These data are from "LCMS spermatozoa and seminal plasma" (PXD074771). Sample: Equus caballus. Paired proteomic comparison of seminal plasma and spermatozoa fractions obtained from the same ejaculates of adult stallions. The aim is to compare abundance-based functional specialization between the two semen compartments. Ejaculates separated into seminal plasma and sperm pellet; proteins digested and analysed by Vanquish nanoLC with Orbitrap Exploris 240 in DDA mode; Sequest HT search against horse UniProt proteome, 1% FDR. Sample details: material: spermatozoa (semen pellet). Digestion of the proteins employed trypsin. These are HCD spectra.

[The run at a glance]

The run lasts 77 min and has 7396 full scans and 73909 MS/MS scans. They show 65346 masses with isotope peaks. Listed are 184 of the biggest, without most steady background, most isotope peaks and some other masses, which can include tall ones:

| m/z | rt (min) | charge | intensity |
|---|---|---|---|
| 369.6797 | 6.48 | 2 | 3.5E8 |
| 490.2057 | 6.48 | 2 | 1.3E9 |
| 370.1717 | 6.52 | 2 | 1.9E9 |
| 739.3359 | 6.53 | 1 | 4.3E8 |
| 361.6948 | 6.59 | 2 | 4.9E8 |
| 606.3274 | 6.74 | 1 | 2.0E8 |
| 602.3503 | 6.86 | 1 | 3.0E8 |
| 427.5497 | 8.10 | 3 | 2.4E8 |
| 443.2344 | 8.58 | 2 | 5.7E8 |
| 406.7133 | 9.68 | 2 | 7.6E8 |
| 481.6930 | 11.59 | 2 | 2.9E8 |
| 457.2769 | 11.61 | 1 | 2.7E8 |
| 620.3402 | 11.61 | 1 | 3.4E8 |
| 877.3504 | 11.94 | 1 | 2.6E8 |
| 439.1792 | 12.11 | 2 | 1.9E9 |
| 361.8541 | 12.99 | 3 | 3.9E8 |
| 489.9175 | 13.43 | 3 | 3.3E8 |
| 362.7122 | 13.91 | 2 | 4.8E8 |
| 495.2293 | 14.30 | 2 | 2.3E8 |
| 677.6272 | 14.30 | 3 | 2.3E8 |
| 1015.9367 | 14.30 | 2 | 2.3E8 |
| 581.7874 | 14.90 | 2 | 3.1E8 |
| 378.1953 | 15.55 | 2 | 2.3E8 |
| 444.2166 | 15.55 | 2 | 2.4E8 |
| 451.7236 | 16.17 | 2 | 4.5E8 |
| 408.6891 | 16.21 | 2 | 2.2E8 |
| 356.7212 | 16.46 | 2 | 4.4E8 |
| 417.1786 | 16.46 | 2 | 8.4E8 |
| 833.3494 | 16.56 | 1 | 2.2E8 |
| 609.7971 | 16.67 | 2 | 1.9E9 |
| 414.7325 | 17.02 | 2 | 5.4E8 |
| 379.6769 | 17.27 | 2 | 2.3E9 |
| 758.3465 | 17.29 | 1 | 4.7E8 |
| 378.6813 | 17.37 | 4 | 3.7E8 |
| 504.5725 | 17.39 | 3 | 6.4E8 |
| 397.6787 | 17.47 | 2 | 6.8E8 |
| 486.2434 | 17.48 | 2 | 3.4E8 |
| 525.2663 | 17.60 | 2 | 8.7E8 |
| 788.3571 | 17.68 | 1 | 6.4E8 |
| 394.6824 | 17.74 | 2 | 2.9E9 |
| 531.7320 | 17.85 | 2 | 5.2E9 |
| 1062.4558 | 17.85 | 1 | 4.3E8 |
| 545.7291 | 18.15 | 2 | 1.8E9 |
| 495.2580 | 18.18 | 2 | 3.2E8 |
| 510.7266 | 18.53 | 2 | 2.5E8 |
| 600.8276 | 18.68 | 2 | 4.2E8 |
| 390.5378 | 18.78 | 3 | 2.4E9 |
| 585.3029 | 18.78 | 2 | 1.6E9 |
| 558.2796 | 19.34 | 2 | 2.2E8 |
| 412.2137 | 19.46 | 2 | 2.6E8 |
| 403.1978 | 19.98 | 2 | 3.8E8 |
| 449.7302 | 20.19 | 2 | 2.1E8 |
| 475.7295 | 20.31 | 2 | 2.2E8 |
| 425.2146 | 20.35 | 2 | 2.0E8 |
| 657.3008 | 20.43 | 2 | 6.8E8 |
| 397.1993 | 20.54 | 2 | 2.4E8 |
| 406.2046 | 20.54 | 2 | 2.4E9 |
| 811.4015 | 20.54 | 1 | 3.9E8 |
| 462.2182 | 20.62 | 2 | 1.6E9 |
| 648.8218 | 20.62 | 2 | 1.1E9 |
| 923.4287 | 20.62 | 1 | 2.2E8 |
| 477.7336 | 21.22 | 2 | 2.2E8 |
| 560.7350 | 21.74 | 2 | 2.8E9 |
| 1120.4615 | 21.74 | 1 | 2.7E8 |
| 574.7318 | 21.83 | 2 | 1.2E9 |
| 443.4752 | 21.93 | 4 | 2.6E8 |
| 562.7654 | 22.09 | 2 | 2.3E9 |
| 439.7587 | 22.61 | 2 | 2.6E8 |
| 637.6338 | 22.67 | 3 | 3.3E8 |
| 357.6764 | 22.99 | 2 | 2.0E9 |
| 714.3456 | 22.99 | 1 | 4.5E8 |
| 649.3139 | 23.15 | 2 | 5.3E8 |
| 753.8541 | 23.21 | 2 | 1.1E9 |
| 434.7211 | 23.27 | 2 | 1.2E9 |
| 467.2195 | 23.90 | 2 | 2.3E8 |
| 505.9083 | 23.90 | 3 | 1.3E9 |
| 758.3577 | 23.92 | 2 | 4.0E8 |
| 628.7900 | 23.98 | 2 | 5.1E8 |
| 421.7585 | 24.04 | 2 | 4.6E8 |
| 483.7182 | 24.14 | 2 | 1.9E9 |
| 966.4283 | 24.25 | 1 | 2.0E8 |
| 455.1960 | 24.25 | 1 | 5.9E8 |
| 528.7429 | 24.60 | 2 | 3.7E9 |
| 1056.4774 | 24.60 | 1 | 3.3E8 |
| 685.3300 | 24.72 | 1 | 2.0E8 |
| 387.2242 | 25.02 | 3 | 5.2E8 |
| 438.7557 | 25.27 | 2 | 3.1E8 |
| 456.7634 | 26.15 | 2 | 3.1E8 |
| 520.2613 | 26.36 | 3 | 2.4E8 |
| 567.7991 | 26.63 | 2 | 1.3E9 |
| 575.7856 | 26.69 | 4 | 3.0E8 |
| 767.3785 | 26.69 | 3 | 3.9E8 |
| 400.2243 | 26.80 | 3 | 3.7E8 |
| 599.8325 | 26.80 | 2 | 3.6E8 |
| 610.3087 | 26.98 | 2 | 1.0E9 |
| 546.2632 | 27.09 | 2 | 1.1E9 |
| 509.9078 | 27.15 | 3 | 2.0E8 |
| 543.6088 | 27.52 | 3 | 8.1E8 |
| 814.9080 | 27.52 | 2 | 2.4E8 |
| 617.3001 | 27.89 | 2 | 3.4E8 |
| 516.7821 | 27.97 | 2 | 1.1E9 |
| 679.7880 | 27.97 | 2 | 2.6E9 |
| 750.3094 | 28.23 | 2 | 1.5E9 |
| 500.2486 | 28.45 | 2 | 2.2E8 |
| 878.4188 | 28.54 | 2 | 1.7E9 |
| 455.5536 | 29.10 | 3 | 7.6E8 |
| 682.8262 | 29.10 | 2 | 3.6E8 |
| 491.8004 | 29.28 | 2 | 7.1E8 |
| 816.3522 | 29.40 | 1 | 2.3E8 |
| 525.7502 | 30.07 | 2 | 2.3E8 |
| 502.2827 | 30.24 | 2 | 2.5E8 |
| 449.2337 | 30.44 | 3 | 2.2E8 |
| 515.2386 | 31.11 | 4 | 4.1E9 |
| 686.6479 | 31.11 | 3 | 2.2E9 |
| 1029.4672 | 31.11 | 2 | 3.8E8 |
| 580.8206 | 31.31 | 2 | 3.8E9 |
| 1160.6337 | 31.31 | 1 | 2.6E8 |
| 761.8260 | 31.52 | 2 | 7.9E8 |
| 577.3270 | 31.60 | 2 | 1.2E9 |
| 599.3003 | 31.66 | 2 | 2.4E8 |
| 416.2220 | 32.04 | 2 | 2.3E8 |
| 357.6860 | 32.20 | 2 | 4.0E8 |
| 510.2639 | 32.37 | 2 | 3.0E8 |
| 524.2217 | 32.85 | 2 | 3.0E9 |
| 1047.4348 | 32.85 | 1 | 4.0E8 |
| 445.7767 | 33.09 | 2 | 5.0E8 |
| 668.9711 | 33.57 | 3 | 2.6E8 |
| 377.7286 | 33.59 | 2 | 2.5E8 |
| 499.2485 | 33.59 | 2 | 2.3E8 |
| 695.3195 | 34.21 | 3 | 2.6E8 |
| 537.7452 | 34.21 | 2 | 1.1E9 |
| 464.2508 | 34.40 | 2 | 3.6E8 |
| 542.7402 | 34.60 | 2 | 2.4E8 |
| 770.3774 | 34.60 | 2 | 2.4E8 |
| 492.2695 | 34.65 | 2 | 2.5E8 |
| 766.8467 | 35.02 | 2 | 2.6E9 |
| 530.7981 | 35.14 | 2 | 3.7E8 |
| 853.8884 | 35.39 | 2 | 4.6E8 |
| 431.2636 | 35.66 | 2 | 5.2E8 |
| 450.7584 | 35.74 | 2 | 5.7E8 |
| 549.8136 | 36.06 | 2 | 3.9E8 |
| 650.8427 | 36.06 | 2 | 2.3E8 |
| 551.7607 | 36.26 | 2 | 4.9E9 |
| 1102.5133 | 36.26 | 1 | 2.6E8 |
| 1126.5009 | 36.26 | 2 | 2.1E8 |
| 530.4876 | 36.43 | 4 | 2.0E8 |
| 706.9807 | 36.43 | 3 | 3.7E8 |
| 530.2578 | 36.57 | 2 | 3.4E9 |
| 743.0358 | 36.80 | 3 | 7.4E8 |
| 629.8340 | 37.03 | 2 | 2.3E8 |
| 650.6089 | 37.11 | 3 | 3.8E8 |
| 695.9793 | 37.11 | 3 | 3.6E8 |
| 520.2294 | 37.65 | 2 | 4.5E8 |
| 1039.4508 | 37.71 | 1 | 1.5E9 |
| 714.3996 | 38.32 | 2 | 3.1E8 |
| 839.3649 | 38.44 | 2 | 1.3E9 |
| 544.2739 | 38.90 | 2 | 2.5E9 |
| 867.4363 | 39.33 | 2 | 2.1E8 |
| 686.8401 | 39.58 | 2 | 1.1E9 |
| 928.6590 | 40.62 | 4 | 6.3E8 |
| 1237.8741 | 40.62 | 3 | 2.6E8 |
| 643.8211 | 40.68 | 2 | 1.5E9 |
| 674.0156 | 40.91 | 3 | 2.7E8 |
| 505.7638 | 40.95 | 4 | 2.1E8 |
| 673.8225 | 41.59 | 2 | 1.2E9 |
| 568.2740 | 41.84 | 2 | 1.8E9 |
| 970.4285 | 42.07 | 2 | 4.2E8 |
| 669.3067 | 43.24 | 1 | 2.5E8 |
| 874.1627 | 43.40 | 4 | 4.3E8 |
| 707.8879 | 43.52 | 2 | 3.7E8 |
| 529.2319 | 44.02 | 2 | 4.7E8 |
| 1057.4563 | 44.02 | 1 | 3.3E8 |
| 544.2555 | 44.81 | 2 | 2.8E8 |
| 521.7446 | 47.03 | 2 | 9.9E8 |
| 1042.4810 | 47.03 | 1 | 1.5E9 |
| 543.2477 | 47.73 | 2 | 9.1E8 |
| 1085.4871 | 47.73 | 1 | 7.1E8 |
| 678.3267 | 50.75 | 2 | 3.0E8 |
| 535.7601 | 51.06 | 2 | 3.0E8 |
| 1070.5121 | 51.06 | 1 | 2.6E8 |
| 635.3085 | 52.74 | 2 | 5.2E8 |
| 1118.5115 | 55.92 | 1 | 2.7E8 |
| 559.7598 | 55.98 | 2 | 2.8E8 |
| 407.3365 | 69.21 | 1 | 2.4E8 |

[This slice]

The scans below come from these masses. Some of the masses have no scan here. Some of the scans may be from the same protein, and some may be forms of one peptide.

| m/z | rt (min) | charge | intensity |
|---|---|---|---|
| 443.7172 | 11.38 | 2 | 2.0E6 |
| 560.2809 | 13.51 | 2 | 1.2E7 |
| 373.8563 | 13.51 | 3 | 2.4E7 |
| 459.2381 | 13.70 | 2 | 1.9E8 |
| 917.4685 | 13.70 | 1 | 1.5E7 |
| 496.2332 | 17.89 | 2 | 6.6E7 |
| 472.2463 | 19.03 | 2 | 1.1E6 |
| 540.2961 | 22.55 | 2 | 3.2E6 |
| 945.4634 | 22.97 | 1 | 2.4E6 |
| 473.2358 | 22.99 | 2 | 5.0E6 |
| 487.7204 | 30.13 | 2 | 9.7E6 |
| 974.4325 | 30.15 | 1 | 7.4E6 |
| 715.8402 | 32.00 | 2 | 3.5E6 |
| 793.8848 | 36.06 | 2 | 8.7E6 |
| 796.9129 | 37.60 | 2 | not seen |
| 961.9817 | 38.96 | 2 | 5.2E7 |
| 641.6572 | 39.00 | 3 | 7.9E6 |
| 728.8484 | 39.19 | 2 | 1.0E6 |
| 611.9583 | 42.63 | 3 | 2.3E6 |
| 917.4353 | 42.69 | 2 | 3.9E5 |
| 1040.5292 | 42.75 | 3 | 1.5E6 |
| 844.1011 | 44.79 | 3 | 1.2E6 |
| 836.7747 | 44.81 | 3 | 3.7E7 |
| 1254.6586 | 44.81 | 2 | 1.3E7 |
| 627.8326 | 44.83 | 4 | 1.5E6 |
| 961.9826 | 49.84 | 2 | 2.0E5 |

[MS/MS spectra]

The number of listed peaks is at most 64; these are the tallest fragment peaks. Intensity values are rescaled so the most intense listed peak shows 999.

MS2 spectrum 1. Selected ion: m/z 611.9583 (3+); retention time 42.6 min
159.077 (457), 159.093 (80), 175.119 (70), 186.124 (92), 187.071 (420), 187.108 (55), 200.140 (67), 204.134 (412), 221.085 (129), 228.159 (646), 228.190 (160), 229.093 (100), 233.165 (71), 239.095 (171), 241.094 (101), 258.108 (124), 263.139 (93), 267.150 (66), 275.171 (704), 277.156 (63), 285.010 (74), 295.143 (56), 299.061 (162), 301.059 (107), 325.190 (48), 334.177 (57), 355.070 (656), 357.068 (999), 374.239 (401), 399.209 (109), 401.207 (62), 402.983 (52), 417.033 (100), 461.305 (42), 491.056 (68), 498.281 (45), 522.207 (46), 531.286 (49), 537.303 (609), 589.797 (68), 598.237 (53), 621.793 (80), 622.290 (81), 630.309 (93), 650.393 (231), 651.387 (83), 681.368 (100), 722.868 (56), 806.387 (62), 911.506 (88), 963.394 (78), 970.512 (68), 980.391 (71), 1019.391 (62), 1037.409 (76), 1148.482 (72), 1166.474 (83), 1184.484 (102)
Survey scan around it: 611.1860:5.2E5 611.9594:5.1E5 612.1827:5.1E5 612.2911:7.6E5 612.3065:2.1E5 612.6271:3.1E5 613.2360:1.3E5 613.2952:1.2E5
Top hit: GEADALNLDGGFIYVAGK and an aluminium ion in place of three protons (+23.958 Da), position not fixed by the fragments
How sure: probable
What each peak is:
159.077	a2
186.124	y2-H2O
187.071	b2
187.108	y2-NH3
204.134	y2
258.108	b3
263.139	internal YV
275.171	y3
277.156	internal IY
334.177	internal YVA
374.239	y4
537.303	y5
630.309	y12-H2O++
650.393	y6
911.506	y9
980.391	b10
1019.391	b11-H2O
1037.409	b11
1166.474	b12-H2O
1184.484	b12

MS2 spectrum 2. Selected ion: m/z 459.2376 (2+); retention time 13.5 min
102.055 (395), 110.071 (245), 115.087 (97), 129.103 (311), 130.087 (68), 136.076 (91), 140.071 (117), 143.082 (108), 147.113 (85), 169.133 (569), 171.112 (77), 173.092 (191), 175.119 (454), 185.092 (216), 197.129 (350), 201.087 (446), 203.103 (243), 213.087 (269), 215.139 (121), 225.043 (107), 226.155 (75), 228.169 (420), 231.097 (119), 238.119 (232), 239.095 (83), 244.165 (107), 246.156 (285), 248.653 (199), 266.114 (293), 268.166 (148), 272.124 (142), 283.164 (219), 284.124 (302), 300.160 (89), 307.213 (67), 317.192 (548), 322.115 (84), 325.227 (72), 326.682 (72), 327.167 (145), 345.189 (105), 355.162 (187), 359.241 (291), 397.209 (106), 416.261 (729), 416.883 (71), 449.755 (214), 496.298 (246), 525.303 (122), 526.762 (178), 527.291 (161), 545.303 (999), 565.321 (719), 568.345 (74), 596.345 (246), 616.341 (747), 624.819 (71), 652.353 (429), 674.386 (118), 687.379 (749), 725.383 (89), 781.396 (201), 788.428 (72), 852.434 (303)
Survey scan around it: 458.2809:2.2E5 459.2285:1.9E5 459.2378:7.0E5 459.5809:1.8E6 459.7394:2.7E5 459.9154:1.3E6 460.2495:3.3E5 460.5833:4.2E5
Top hit: ETAAEVAAR
How sure: confident
What each peak is:
102.055	a1
115.087	internal AA-CO
143.082	internal AA
171.112	internal VA
173.092	internal TA
175.119	y1
201.087	internal AE
203.103	a2
213.087	b2-H2O
231.097	b2
246.156	y2
272.124	internal AAE
284.124	b3-H2O
300.160	y6-NH3++
317.192	y3
355.162	b4-H2O
416.261	y4
527.291	y5-H2O
545.303	y5
616.341	y6
687.379	y7
788.428	y8

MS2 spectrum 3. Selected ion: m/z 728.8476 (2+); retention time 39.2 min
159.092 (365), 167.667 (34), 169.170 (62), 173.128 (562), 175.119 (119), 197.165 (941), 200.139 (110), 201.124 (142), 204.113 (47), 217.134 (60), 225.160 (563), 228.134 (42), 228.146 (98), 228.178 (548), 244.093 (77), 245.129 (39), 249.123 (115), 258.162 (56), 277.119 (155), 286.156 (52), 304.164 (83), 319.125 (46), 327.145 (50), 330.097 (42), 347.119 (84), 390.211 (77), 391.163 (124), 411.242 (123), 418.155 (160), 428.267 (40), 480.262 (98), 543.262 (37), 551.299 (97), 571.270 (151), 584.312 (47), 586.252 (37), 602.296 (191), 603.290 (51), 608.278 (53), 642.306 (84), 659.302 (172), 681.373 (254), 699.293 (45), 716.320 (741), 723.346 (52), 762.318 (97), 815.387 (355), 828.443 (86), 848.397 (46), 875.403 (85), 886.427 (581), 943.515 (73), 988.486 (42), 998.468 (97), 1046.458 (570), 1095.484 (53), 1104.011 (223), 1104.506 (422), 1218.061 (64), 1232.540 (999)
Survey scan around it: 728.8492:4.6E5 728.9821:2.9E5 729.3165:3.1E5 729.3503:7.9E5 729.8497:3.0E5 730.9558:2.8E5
Top hit: [+26.0157]-VVWC[+57.0215]AVGPEEER
How sure: probable
What each peak is:
159.092	imm(W)
175.119	y1
197.165	a2
225.160	b2
228.134	internal AVG
258.162	internal VW-CO
286.156	internal VW
304.164	y2
319.125	internal WC[+57.0215]-CO
347.119	internal WC[+57.0215]
411.242	b3
418.155	internal WC[+57.0215]A
571.270	b4
642.306	b5
659.302	y5
699.293	y6-NH3
716.320	y6
815.387	y7
886.427	y8
1046.458	y9
1232.540	y10

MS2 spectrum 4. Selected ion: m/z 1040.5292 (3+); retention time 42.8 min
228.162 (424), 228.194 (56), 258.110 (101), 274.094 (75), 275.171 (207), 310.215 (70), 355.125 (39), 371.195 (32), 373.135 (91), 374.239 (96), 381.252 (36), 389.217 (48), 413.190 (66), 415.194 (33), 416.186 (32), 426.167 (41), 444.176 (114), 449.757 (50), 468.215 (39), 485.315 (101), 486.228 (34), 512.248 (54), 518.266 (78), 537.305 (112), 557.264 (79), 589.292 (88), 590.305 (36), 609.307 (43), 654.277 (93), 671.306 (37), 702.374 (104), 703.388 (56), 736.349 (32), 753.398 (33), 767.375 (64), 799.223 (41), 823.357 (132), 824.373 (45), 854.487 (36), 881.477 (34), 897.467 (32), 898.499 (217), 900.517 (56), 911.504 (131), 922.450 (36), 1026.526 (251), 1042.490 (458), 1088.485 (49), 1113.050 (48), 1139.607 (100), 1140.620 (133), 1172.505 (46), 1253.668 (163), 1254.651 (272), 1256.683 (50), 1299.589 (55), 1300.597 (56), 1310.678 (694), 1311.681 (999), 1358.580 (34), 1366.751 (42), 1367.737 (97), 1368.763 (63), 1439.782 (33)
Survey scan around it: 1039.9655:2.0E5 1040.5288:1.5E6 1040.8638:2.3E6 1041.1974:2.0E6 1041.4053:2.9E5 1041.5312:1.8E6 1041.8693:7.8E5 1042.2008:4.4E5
Top hit: GEADALN[+0.9840]LDGGFIYVAGKC[+57.0215]GLVPVLAENQK
How sure: likely
Could also be: GEADALNLDGGFIYVAGKC[+57.0215]GLVPVLAENQK via the M+1 peak (unlikely)
What each peak is (top candidate):
258.110	b3
275.171	y2
310.215	internal LVP
355.125	b4-H2O
371.195	internal ADAL
373.135	b4
381.252	internal PVLA
389.217	y3
426.167	b5-H2O
444.176	b5
449.757	y8++
518.266	y4
557.264	b6
589.292	y5
654.277	b7-H2O
702.374	y6
881.477	y8-NH3
898.499	y8
1310.678	y12-NH3
1311.681	y12-NH3 isotope

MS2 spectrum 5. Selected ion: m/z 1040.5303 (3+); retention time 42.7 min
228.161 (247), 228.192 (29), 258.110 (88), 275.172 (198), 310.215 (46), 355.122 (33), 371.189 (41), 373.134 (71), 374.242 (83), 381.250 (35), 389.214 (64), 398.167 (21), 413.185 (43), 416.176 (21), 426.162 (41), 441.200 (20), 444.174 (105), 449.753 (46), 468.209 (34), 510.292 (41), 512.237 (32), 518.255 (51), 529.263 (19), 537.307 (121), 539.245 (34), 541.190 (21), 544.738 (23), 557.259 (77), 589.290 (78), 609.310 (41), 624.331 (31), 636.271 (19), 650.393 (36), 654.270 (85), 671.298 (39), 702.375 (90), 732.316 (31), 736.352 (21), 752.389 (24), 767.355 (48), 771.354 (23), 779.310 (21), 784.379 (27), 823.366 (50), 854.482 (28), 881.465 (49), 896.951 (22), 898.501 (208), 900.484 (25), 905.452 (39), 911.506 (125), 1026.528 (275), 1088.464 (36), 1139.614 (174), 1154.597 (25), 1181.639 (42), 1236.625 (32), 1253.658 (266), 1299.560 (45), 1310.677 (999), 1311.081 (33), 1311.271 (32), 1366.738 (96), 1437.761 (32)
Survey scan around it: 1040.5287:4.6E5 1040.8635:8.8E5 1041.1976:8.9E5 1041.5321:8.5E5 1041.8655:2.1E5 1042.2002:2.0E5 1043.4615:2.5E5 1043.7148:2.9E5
Top hit: GEADALNLDGGFIYVAGKC[+57.0215]GLVPVLAENQK via the M+1 peak
How sure: likely
Could also be: GEADALN[+0.9840]LDGGFIYVAGKC[+57.0215]GLVPVLAENQK (unlikely)
What each peak is (top candidate):
258.110	b3
275.172	y2
310.215	internal LVP
355.122	b4-H2O
371.189	internal ADAL
373.134	b4
381.250	internal PVLA
389.214	y3
416.176	a5
426.162	b5-H2O
444.174	b5
449.753	y8++
510.292	internal PVLAE
518.255	y4
529.263	a6
539.245	b6-H2O
557.259	b6
589.290	y5
624.331	internal PVLAEN
654.270	b7-NH3
671.298	b7
702.375	y6
767.355	b8-NH3
784.379	b8
881.465	y8-NH3
898.501	y8
1310.677	y12-NH3
1437.761	y13-H2O

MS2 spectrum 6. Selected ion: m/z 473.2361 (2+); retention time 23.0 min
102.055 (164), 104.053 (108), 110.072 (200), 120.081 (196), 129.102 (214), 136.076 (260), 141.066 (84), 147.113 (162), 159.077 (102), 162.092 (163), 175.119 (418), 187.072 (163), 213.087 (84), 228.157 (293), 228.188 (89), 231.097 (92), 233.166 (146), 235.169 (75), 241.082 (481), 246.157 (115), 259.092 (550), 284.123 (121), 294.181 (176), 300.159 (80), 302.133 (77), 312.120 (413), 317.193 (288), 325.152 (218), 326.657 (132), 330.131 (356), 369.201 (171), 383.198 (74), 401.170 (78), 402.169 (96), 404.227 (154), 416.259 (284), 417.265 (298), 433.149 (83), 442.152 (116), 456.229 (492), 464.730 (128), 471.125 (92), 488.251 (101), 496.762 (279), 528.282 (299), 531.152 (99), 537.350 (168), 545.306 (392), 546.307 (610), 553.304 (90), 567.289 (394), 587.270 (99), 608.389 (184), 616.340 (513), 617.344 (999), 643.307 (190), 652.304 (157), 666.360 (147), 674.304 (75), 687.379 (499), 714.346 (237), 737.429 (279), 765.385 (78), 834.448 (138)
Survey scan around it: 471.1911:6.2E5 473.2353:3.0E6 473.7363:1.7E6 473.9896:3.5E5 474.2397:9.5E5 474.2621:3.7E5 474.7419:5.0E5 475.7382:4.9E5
Against scan 2, this peptide measures about 28.00 Da heavier. Recurring here: scan 2's y1, y2, y3, y4, y5, y6 and y7. Moved by the same mass: scan 2's b2 to 259.092.
Top hit: [+27.9949]-ETAAEVAAR
How sure: probable
What each peak is:
102.055	imm(E)
175.119	y1
231.097	a2
241.082	b2-H2O
246.157	y2
259.092	b2
300.159	y6-NH3++
302.133	a3
312.120	b3-H2O
317.193	y3
330.131	b3
401.170	b4
416.259	y4
464.730	precursor-NH3++
528.282	y5-NH3
545.306	y5
616.340	y6
687.379	y7

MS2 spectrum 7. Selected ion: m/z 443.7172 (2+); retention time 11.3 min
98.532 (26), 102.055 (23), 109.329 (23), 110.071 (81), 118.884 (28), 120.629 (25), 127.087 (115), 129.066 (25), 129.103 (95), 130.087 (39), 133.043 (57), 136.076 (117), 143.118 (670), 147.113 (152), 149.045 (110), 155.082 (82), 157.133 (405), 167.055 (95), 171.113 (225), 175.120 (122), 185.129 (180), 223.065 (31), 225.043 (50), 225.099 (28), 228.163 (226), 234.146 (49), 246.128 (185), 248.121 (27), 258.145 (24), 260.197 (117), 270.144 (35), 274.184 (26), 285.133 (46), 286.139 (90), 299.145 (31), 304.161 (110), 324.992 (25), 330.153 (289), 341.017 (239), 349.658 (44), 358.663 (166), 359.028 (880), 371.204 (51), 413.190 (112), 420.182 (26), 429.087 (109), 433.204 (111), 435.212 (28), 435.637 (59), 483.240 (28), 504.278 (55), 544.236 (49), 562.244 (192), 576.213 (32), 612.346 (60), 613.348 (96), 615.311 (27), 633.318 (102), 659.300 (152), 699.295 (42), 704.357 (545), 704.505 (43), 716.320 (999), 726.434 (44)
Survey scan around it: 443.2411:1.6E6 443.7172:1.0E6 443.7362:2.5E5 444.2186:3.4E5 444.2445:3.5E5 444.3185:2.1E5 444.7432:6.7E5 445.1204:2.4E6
Against scan 3, the neutral mass is about 570.26 Da lighter. Recurring here: scan 3's y1, y2, y5 and y6.
Top hit: AVGPEEER
How sure: confident
What each peak is:
102.055	imm(E)
143.118	a2
171.113	b2
175.120	y1
304.161	y2
330.153	y5++
349.658	y6-H2O++
358.663	y6++
433.204	y3
544.236	y4-H2O
562.244	y4
659.300	y5
699.295	y6-NH3
716.320	y6

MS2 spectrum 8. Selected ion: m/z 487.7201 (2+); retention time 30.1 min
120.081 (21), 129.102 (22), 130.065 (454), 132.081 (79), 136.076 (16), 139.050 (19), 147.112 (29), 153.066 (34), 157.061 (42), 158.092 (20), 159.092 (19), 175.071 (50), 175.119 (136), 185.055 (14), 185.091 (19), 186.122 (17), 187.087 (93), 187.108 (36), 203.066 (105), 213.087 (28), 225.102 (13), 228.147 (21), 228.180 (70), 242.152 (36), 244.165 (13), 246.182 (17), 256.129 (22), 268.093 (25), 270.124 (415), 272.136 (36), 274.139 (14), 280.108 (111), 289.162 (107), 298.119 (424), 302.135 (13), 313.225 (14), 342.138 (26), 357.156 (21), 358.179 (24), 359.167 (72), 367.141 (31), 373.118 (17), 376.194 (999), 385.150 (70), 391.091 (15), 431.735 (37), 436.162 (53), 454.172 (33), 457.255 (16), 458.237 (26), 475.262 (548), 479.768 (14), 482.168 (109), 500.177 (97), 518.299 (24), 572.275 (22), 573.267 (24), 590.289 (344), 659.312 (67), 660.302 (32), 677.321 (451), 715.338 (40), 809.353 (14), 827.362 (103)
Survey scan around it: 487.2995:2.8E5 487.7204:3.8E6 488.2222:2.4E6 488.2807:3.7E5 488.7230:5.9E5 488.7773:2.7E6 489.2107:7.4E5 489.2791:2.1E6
Top hit: [-17.0265]-QWSDVSNR
How sure: confident
What each peak is:
158.092	y1-NH3
159.092	imm(W)
175.071	internal SD-CO
175.119	y1
185.055	internal SD-H2O
187.108	internal VS
203.066	internal SD
270.124	a2
272.136	y2-NH3
280.108	b2-H2O
289.162	y2
298.119	b2
302.135	internal SDV
357.156	a3
358.179	y3-H2O
359.167	y3-NH3
367.141	b3-H2O
376.194	y3
385.150	b3
457.255	y4-H2O
458.237	y4-NH3
475.262	y4
482.168	b4-H2O
500.177	b4
572.275	y5-H2O
573.267	y5-NH3
590.289	y5
659.312	y6-H2O
677.321	y6

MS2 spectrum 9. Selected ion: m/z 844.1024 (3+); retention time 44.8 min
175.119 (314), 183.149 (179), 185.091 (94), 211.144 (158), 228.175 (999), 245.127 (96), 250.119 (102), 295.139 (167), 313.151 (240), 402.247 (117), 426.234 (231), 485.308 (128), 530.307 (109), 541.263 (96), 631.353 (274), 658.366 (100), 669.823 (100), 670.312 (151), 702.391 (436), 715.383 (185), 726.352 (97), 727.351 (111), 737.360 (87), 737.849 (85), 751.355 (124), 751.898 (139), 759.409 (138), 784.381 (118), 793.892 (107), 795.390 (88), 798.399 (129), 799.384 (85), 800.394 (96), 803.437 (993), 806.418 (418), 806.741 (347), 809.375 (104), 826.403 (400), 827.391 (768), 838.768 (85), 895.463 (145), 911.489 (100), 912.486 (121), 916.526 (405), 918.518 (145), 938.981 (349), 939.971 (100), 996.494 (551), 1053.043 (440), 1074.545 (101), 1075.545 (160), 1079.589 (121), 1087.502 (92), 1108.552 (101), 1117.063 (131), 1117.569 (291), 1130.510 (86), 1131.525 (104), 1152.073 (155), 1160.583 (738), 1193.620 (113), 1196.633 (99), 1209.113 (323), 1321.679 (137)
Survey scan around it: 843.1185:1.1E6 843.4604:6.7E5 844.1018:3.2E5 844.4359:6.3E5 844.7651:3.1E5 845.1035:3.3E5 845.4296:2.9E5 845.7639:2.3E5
Top hit: no reliable match

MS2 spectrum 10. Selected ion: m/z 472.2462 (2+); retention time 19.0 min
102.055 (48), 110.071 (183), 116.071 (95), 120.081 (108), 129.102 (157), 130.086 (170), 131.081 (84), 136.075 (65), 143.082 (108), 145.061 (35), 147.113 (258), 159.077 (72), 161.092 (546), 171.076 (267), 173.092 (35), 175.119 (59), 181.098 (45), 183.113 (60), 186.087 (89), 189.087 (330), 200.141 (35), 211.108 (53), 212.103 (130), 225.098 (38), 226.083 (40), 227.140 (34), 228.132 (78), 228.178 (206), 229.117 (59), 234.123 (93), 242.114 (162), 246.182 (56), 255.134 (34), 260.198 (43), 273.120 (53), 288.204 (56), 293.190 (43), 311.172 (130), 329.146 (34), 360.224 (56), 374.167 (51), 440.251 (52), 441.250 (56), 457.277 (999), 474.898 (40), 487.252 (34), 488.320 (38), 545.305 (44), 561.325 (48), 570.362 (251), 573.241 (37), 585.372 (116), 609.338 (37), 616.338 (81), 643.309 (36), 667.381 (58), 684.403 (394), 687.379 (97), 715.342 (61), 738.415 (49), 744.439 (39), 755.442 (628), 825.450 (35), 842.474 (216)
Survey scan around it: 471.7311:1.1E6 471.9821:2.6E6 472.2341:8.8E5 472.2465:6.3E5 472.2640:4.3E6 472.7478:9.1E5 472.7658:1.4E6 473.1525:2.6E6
Top hit: [+26.0157]-ETAAEVAAR
How sure: unlikely
Could also be: ENDPTVLR (unlikely)
What each peak is (top candidate):
102.055	imm(E)
175.119	y1
229.117	a2
545.305	y5
616.338	y6
687.379	y7

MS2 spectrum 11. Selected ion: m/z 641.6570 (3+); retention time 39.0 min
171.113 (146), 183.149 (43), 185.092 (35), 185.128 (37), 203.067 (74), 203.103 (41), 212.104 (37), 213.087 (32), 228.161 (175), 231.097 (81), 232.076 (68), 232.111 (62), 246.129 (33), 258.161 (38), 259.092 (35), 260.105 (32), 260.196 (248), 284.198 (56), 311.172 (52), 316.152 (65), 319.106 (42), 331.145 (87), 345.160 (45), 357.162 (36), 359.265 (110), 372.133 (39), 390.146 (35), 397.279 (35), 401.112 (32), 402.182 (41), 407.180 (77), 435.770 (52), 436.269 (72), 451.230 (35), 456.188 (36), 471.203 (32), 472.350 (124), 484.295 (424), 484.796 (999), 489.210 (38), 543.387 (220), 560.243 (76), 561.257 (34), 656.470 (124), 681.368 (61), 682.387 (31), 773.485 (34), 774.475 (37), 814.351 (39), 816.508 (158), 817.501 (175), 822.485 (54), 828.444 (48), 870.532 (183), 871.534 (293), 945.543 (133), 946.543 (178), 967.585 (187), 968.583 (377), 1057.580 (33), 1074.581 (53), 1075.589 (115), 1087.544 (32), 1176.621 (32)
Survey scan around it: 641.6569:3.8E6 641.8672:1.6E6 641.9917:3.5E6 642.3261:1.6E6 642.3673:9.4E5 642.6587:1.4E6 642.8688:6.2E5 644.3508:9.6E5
Top hit: VAC[+57.0215]ASASTTEEC[+57.0215]IALVLK
How sure: confident
What each peak is:
171.113	b2
228.161	y4-NH3++
260.196	y2
284.198	internal ALV
319.106	internal C[+57.0215]AS
331.145	b3
345.160	internal C[+57.0215]IA
359.265	y3
390.146	internal AC[+57.0215]AS
397.279	internal IALV
402.182	b4
471.203	b5-H2O
472.350	y4
489.210	b5
543.387	y5
560.243	b6
656.470	y6
816.508	y7
945.543	y8
1074.581	y9

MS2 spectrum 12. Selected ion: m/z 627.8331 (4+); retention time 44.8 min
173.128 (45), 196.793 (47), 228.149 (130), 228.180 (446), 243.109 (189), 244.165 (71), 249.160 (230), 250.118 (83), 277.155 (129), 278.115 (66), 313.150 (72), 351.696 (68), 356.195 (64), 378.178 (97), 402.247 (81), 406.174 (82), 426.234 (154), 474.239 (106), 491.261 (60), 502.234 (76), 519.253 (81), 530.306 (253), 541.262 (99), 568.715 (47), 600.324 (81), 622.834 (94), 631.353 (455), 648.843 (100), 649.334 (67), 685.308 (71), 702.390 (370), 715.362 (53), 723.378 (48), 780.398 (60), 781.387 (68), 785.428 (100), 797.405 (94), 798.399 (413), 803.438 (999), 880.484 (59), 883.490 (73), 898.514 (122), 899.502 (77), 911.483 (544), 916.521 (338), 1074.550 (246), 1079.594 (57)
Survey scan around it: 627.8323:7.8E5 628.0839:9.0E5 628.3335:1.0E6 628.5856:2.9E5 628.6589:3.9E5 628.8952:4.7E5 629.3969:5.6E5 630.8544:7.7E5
Top hit: IPSQIDSGLYLGANYLTATQNLR
How sure: confident
What each peak is:
243.109	internal QN
249.160	internal LY-CO
250.118	internal NY-CO
277.155	internal LY
278.115	internal NY
313.150	internal PSQ
351.696	y6++
356.195	internal QNL
402.247	y3
406.174	internal GANY
426.234	b4
530.306	y4
541.262	internal PSQID
631.353	y5
702.390	y6
785.428	y7-H2O
798.399	b8
803.438	y7
883.490	a9
898.514	y8-H2O
899.502	y8-NH3
911.483	b9
916.521	y8
1074.550	b10
1079.594	y9

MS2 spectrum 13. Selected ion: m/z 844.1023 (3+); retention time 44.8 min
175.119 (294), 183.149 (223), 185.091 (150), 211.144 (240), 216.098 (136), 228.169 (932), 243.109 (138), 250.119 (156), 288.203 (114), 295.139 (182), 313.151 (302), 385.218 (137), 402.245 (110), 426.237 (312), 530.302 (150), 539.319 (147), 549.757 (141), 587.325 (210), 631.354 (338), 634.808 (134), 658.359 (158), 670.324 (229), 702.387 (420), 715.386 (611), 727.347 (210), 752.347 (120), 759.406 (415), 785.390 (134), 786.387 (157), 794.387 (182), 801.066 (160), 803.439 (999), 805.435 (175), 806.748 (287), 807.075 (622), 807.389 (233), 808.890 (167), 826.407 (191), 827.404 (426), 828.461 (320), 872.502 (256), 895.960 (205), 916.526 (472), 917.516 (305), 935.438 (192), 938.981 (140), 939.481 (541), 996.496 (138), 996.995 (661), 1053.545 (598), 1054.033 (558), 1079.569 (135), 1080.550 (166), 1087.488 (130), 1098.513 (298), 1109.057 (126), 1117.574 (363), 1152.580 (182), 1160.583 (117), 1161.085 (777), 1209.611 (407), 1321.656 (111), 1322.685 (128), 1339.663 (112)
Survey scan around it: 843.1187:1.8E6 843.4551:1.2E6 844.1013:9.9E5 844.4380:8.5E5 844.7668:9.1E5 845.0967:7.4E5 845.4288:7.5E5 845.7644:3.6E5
Relative to scan 12, the neutral mass is about 21.98 Da heavier. The peaks in common include scan 12's b4, y3, y4, y5, y6, y7 and y8.
Top hit: IPSQIDSGLYLGANYLTATQNLR plus a sodium ion in place of a proton (+21.982 Da), site not determined
How sure: probable
What each peak is:
175.119	y1
183.149	a2
211.144	b2
243.109	internal GAN
288.203	y2
295.139	internal PSQ-H2O
313.151	internal PSQ
385.218	y3-NH3
402.245	y3
426.237	b4
530.302	y4
539.319	b5
631.354	y5
702.387	y6
803.439	y7
916.526	y8
996.496	y18++
1079.569	y9
1160.583	y21++
1209.611	b11

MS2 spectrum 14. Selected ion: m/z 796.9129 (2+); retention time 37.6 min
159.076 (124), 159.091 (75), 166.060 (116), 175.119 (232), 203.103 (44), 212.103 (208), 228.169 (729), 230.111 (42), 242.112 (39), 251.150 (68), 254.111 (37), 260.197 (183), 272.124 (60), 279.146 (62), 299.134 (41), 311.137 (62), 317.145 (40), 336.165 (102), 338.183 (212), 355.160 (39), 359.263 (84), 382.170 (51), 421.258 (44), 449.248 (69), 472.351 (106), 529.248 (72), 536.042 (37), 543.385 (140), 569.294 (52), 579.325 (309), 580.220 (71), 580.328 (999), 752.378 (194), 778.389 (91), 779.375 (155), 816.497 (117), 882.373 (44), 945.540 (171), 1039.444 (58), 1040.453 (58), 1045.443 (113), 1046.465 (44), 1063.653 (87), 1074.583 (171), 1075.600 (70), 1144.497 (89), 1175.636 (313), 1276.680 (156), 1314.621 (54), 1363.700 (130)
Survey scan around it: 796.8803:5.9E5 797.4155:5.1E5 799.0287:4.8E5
Compared with scan 11, the neutral mass is about 330.14 Da lighter. The peaks in common include that scan's y2, y3, y4, y5, y7, y8 and y9. Shifted by that mass: scan 11's b5 to 159.076 (b2 here), b6 to 230.111 (b3 here).
Top hit: ASASTTEEC[+57.0215]IALVLK
How sure: confident
What each peak is:
159.076	b2
212.103	b3-H2O
230.111	b3
260.197	y2
299.134	b4-H2O
317.145	b4
359.263	y3
472.351	y4
543.385	y5
816.497	y7
945.540	y8
1074.583	y9
1175.636	y10
1276.680	y11
1363.700	y12

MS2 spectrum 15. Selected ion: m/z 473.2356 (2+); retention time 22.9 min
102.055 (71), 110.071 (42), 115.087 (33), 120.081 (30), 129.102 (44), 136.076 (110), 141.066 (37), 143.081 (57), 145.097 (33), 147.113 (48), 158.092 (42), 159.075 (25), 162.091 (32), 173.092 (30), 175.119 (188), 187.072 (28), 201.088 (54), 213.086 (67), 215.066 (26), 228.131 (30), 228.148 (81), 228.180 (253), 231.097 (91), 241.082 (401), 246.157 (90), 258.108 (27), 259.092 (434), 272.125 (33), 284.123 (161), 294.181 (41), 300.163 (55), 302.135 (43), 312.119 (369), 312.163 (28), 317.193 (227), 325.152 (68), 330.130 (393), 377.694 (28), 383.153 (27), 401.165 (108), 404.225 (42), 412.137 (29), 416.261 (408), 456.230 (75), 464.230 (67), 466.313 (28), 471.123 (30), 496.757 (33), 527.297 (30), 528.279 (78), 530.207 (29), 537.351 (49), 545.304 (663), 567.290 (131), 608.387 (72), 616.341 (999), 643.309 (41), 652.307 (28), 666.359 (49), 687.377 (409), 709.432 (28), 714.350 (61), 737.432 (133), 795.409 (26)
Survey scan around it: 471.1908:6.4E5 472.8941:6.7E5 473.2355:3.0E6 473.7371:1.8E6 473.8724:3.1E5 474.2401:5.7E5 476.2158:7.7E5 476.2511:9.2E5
The same precursor as scan 6 and at about the same time. The peaks in common include that scan's b4, y1, y2, y3, y4, y5, y6 and y7.
Top hit: [+27.9949]-ETAAEVAAR
How sure: probable
What each peak is:
102.055	imm(E)
115.087	internal AA-CO
143.081	internal AA
145.097	internal TA-CO
158.092	y1-NH3
173.092	internal TA
175.119	y1
201.088	internal AE
231.097	a2
241.082	b2-H2O
246.157	y2
259.092	b2
272.125	internal AAE
300.163	y3-NH3
302.135	a3
312.119	b3-H2O
317.193	y3
330.130	b3
383.153	b4-H2O
401.165	b4
416.261	y4
464.230	precursor-H2O++
527.297	y5-H2O
528.279	y5-NH3
530.207	b5
545.304	y5
616.341	y6
687.377	y7

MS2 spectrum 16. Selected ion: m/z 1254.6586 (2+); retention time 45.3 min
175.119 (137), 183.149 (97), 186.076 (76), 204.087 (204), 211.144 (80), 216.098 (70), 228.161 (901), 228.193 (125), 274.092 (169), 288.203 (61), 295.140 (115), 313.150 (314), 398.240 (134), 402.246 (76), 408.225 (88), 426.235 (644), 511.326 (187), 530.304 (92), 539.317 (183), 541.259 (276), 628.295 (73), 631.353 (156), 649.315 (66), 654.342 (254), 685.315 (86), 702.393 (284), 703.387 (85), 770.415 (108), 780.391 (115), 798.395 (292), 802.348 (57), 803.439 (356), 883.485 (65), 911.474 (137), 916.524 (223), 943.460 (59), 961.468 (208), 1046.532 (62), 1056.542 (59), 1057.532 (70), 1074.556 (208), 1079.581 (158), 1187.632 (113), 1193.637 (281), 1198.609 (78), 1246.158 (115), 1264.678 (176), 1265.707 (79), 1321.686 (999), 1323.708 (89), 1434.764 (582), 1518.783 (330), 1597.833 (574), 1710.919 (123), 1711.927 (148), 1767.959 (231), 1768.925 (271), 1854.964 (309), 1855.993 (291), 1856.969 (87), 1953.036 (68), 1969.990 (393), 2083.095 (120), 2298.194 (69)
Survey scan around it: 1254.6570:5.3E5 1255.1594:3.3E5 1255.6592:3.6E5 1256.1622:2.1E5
Same neutral mass as scan 12, at another charge. Shared peaks include scan 12's b10, y3, y4, y5, y6, y7, y8 and y9.
Top hit: IPSQIDSGLYLGANYLTATQNLR
How sure: confident
What each peak is:
175.119	y1
183.149	a2
211.144	b2
216.098	internal SQ
288.203	y2
295.140	internal PSQ-H2O
313.150	internal PSQ
398.240	a4
402.246	y3
408.225	b4-H2O
426.235	b4
511.326	a5
530.304	y4
539.317	b5
541.259	internal PSQID
628.295	internal PSQIDS
631.353	y5
654.342	b6
702.393	y6
780.391	b8-H2O
798.395	b8
803.439	y7
883.485	a9
911.474	b9
916.524	y8
1056.542	b10-H2O
1057.532	b10-NH3
1074.556	b10
1079.581	y9
1187.632	b11
1193.637	y10
1246.158	precursor-NH3++
1264.678	y11
1321.686	y12
1434.764	y13
1597.833	y14
1710.919	y15
1711.927	y15 isotope
1767.959	y16
1854.964	y17
1969.990	y18
2083.095	y19
2298.194	y21

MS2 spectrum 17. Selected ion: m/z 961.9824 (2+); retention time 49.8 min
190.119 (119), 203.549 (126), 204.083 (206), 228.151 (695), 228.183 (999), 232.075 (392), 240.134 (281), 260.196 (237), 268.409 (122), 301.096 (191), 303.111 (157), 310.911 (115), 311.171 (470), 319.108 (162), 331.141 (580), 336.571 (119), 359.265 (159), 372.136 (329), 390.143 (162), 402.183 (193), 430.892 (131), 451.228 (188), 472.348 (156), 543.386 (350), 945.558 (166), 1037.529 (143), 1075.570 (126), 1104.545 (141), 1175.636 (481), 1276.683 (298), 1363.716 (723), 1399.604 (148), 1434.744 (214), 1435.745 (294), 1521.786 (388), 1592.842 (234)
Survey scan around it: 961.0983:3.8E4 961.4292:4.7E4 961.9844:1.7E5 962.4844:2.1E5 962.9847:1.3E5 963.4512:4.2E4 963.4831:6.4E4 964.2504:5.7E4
The same neutral mass as scan 11, at another charge, but 11 min later. Shared peaks include that scan's b3, b4, y2, y3, y4, y5 and y8.
Top hit: VAC[+57.0215]ASASTTEEC[+57.0215]IALVLK
How sure: confident
What each peak is:
204.083	internal AC[+57.0215]-CO
232.075	internal AC[+57.0215]
260.196	y2
301.096	internal C[+57.0215]AS-H2O
303.111	internal AC[+57.0215]A
319.108	internal C[+57.0215]AS
331.141	b3
359.265	y3
390.143	internal AC[+57.0215]AS
402.183	b4
472.348	y4
543.386	y5
945.558	y8
1175.636	y10
1276.683	y11
1363.716	y12
1434.744	y13
1435.745	y13 isotope
1521.786	y14
1592.842	y15

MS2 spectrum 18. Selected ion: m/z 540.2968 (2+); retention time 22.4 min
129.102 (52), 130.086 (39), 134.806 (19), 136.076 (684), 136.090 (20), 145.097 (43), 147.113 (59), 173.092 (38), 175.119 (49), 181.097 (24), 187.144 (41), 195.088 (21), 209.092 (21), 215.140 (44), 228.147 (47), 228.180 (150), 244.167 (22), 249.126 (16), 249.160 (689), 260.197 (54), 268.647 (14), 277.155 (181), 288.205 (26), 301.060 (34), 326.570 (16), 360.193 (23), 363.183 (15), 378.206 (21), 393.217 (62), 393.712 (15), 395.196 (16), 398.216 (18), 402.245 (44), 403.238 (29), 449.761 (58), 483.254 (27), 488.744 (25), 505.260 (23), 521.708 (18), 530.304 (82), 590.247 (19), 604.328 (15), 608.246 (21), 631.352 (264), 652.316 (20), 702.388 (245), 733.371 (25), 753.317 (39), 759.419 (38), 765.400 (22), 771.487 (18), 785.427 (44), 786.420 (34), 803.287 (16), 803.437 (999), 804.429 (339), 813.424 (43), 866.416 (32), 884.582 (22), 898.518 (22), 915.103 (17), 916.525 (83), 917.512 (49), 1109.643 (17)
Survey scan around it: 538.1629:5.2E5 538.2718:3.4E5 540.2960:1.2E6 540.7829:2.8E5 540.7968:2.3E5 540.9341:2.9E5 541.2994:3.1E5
Compared with scan 16, this peptide measures about 1428.72 Da lighter. The peaks in common include scan 16's y1, y2, y3, y4, y5, y6, y7 and y8.
Top hit: YLTATQNLR
How sure: confident
What each peak is:
136.076	imm(Y)
145.097	internal TA-CO
173.092	internal TA
175.119	y1
187.144	internal LT-CO
215.140	internal LT
249.160	a2
277.155	b2
288.205	y2
360.193	b3-H2O
378.206	b3
393.217	y7-H2O++
393.712	y7-NH3++
402.245	y3
449.761	y8-H2O++
530.304	y4
631.352	y5
702.388	y6
785.427	y7-H2O
786.420	y7-NH3
803.437	y7
898.518	y8-H2O
916.525	y8

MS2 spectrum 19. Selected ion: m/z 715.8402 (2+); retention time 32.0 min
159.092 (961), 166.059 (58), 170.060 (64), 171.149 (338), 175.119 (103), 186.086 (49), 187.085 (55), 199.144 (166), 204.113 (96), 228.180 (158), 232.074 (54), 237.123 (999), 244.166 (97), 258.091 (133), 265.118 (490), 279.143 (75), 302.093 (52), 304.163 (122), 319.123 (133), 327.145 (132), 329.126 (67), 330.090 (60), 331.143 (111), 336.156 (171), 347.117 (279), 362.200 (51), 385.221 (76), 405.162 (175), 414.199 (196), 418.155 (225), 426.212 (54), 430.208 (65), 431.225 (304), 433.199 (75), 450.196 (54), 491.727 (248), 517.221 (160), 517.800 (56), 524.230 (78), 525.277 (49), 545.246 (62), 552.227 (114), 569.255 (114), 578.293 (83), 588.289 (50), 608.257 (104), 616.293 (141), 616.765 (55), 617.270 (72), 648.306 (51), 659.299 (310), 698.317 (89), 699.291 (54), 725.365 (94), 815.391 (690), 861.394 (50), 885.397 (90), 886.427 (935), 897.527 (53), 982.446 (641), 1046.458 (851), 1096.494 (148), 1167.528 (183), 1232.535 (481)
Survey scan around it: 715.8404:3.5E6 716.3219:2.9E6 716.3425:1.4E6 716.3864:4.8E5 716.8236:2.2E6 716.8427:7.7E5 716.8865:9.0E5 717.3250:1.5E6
Against scan 3, this peptide measures about 26.01 Da lighter. The peaks in common include scan 3's y1, y2, y5, y7, y8, y9 and y10. Moved by the same mass: scan 3's b2 to 199.144, b3 to 385.221, b4 to 545.246, b5 to 616.293.
Top hit: VVWC[+57.0215]AVGPEEER
How sure: confident
What each peak is:
159.092	imm(W)
171.149	a2
175.119	y1
199.144	b2
232.074	internal C[+57.0215]A
304.163	y2
319.123	internal WC[+57.0215]-CO
331.143	internal C[+57.0215]AV
347.117	internal WC[+57.0215]
385.221	b3
418.155	internal WC[+57.0215]A
433.199	y3
517.221	internal VWC[+57.0215]A
545.246	b4
608.257	y10-NH3++
616.293	b5
616.765	y10++
617.270	y10++ isotope
659.299	y5
698.317	y6-H2O
699.291	y6-NH3
815.391	y7
886.427	y8
1046.458	y9
1232.535	y10

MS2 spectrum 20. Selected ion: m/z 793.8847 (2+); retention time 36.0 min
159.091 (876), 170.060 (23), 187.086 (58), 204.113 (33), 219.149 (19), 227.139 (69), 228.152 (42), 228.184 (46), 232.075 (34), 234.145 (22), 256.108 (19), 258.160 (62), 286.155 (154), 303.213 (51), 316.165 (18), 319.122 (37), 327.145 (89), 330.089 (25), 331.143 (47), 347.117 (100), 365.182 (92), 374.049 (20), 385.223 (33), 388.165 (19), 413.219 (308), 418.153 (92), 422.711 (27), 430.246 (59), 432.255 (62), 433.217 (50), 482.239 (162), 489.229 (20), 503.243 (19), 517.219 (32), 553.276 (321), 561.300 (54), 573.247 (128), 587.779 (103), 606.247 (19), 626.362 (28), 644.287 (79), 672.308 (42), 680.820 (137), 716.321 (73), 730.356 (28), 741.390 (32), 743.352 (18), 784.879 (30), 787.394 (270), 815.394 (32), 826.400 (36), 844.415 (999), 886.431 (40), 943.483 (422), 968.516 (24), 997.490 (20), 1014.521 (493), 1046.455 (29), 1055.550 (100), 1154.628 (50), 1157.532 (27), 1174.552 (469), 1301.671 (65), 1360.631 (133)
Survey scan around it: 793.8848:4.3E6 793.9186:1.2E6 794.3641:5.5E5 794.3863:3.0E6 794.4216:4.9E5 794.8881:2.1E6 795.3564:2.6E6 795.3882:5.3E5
Top hit: [+27.9949]-VVWC[+57.0215]AVGPEEERK
How sure: probable
What each peak is:
159.091	imm(W)
227.139	b2
232.075	internal C[+57.0215]A
258.160	internal VW-CO
286.155	internal VW
303.213	y2
319.122	internal WC[+57.0215]-CO
331.143	internal C[+57.0215]AV
347.117	internal WC[+57.0215]
385.223	a3
388.165	internal C[+57.0215]AVG
413.219	b3
418.153	internal WC[+57.0215]A
422.711	y7++
432.255	y3
517.219	internal VWC[+57.0215]A
561.300	y4
573.247	b4
587.779	y10++
644.287	b5
672.308	y11-NH3++
680.820	y11++
730.356	y12++
743.352	b6
784.879	precursor-H2O++
787.394	y6
826.400	y7-H2O
844.415	y7
943.483	y8
997.490	y9-NH3
1014.521	y9
1157.532	y10-NH3
1174.552	y10
1360.631	y11

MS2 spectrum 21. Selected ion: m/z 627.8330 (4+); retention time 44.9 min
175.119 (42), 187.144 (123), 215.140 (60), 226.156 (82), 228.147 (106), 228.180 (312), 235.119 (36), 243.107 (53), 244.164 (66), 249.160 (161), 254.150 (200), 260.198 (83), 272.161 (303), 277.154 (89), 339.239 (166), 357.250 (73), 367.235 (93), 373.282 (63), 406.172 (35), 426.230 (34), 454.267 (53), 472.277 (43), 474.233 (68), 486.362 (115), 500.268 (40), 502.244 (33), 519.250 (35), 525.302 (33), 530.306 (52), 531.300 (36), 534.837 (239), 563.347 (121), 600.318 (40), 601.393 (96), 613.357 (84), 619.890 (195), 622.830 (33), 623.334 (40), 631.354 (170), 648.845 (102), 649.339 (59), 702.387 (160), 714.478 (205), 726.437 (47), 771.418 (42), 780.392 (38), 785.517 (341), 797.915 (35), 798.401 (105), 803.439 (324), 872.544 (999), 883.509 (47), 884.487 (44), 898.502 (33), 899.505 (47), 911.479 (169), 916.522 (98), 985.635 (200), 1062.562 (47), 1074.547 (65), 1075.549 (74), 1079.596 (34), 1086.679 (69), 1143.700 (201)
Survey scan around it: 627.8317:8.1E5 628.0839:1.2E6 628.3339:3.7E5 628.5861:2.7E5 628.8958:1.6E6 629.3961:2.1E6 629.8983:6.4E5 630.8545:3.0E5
The same neutral mass as scan 16, in a different charge state and at about the same time. The peaks in common include scan 16's b10, y1, y4, y5, y6, y7, y8 and y9.
Top hit: IPSQIDSGLYLGANYLTATQNLR
How sure: confident
What each peak is:
175.119	y1
243.107	internal GAN
406.172	internal GANY
426.230	b4
530.306	y4
531.300	y9-H2O++
623.334	precursor-H2O++++
631.354	y5
702.387	y6
780.392	b8-H2O
798.401	b8
803.439	y7
884.487	y16++
898.502	y8-H2O
899.505	y8-NH3
911.479	b9
916.522	y8
1062.562	y9-NH3
1074.547	b10
1075.549	b10 isotope
1079.596	y9

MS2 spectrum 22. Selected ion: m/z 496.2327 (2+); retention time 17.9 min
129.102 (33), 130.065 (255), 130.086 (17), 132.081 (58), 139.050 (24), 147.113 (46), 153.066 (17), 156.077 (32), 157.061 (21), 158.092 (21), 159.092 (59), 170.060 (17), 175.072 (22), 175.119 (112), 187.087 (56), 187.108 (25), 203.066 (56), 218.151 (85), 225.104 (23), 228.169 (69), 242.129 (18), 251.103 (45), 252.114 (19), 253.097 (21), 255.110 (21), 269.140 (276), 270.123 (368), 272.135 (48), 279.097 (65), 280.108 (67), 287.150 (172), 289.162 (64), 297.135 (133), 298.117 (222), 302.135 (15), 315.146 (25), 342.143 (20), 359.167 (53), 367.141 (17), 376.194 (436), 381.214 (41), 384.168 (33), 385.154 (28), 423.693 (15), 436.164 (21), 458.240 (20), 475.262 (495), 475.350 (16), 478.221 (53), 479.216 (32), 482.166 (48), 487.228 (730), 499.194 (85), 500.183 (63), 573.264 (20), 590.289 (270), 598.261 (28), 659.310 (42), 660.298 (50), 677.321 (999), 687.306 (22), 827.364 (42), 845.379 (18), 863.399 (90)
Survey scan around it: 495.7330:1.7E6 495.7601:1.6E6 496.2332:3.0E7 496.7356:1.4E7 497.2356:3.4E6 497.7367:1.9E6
Relative to scan 8, the neutral mass is about 17.03 Da heavier. Recurring here: that scan's y1, y2, y3, y4, y5 and y6. Moved by the same mass: that scan's b2 to 315.146.
Top hit: QWSDVSNR
How sure: confident
What each peak is:
158.092	y1-NH3
159.092	imm(W)
175.072	internal SD-CO
175.119	y1
187.108	internal VS
203.066	internal SD
272.135	y2-NH3
287.150	a2
289.162	y2
297.135	b2-H2O
298.117	b2-NH3
302.135	internal SDV
315.146	b2
359.167	y3-NH3
376.194	y3
384.168	b3-H2O
385.154	b3-NH3
423.693	y7-NH3++
458.240	y4-NH3
475.262	y4
487.228	precursor-H2O++
499.194	b4-H2O
573.264	y5-NH3
590.289	y5
598.261	b5-H2O
659.310	y6-H2O
660.298	y6-NH3
677.321	y6
863.399	y7

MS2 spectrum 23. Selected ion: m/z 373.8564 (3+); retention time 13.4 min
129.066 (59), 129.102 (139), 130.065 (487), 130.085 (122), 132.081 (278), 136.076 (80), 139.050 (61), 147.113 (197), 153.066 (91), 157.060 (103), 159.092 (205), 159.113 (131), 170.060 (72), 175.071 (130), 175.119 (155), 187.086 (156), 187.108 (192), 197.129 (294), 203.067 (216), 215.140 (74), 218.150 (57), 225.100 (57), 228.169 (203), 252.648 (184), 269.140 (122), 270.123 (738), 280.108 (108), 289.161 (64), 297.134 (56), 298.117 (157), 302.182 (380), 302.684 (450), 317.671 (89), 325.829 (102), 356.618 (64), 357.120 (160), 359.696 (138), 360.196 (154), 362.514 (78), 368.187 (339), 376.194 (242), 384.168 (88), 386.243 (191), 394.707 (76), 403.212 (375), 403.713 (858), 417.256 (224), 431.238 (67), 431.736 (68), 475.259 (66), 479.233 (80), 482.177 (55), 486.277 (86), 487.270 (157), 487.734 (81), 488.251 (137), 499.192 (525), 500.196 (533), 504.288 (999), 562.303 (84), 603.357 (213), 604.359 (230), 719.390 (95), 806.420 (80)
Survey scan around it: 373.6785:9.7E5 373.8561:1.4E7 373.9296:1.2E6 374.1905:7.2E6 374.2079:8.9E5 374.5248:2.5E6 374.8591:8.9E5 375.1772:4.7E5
Against scan 22, this peptide measures about 128.10 Da heavier. Moved by the same mass: that scan's y2 to 417.256 (y3 here), y3 to 504.288 (y4 here), y4 to 603.357 (y5 here).
Top hit: QWSDVSNRK
How sure: confident
What each peak is:
129.102	y1-H2O
130.085	y1-NH3
147.113	y1
159.092	imm(W)
252.648	y4++
297.134	b2-H2O
298.117	b2-NH3
302.182	y5++
359.696	y6++
384.168	b3-H2O
403.212	y7++
417.256	y3
486.277	y4-H2O
487.734	y8-NH3++
499.192	b4-H2O
504.288	y4
603.357	y5

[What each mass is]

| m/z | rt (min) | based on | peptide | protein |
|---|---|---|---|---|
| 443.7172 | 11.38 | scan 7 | AVGPEEER | LTF |
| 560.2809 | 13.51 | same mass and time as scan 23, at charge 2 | QWSDVSNRK | LTF |
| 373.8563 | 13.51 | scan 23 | QWSDVSNRK | LTF |
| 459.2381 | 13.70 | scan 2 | ETAAEVAAR | LTF |
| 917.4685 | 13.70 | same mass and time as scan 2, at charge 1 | ETAAEVAAR | LTF |
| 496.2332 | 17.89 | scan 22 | QWSDVSNR | LTF |
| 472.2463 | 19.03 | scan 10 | [+26.0157]-ETAAEVAAR (only a guess) | LTF, if the peptide is right |
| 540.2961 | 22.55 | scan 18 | YLTATQNLR | LTF |
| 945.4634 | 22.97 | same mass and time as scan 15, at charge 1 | [+27.9949]-ETAAEVAAR | LTF |
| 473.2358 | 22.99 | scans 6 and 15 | [+27.9949]-ETAAEVAAR | LTF |
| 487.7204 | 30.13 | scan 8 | [-17.0265]-QWSDVSNR | LTF |
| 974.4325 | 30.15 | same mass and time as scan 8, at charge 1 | [-17.0265]-QWSDVSNR | LTF |
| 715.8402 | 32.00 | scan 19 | VVWC[+57.0215]AVGPEEER | LTF |
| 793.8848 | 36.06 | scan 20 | [+27.9949]-VVWC[+57.0215]AVGPEEERK | LTF |
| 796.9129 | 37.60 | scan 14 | ASASTTEEC[+57.0215]IALVLK | LTF |
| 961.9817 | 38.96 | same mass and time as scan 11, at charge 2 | VAC[+57.0215]ASASTTEEC[+57.0215]IALVLK | LTF |
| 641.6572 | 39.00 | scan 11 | VAC[+57.0215]ASASTTEEC[+57.0215]IALVLK | LTF |
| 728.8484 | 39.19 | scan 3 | [+26.0157]-VVWC[+57.0215]AVGPEEER | LTF |
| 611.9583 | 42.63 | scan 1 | GEADALNLDGGFIYVAGK with an aluminium ion in place of three protons (+23.958 Da) (unlocalised) | LTF |
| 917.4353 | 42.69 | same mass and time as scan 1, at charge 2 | GEADALNLDGGFIYVAGK and an aluminium ion in place of three protons (+23.958 Da), position not fixed by the fragments | LTF |
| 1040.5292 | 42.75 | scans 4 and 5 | GEADALNLDGGFIYVAGKC[+57.0215]GLVPVLAENQK via the M+1 peak (uncertain) | LTF |
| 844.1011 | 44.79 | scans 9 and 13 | IPSQIDSGLYLGANYLTATQNLR plus a sodium ion in place of a proton (+21.982 Da), site not determined | LTF |
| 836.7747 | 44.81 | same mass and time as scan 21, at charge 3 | IPSQIDSGLYLGANYLTATQNLR | LTF |
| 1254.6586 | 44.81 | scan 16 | IPSQIDSGLYLGANYLTATQNLR | LTF |
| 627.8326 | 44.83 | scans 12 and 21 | IPSQIDSGLYLGANYLTATQNLR | LTF |
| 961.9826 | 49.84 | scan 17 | VAC[+57.0215]ASASTTEEC[+57.0215]IALVLK | LTF |

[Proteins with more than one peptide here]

- Scans 1, 2, 3, 4, 5, 6, 7, 8, 11, 12, 13, 14, 15, 16, 17, 18, 19, 20, 21, 22 and 23: 12 peptides of Lactotransferrin (LTF, O77811). These scans cover residues 316-347, 351-363 and 366-422 of its 695 residues. Scan 10 may belong here too.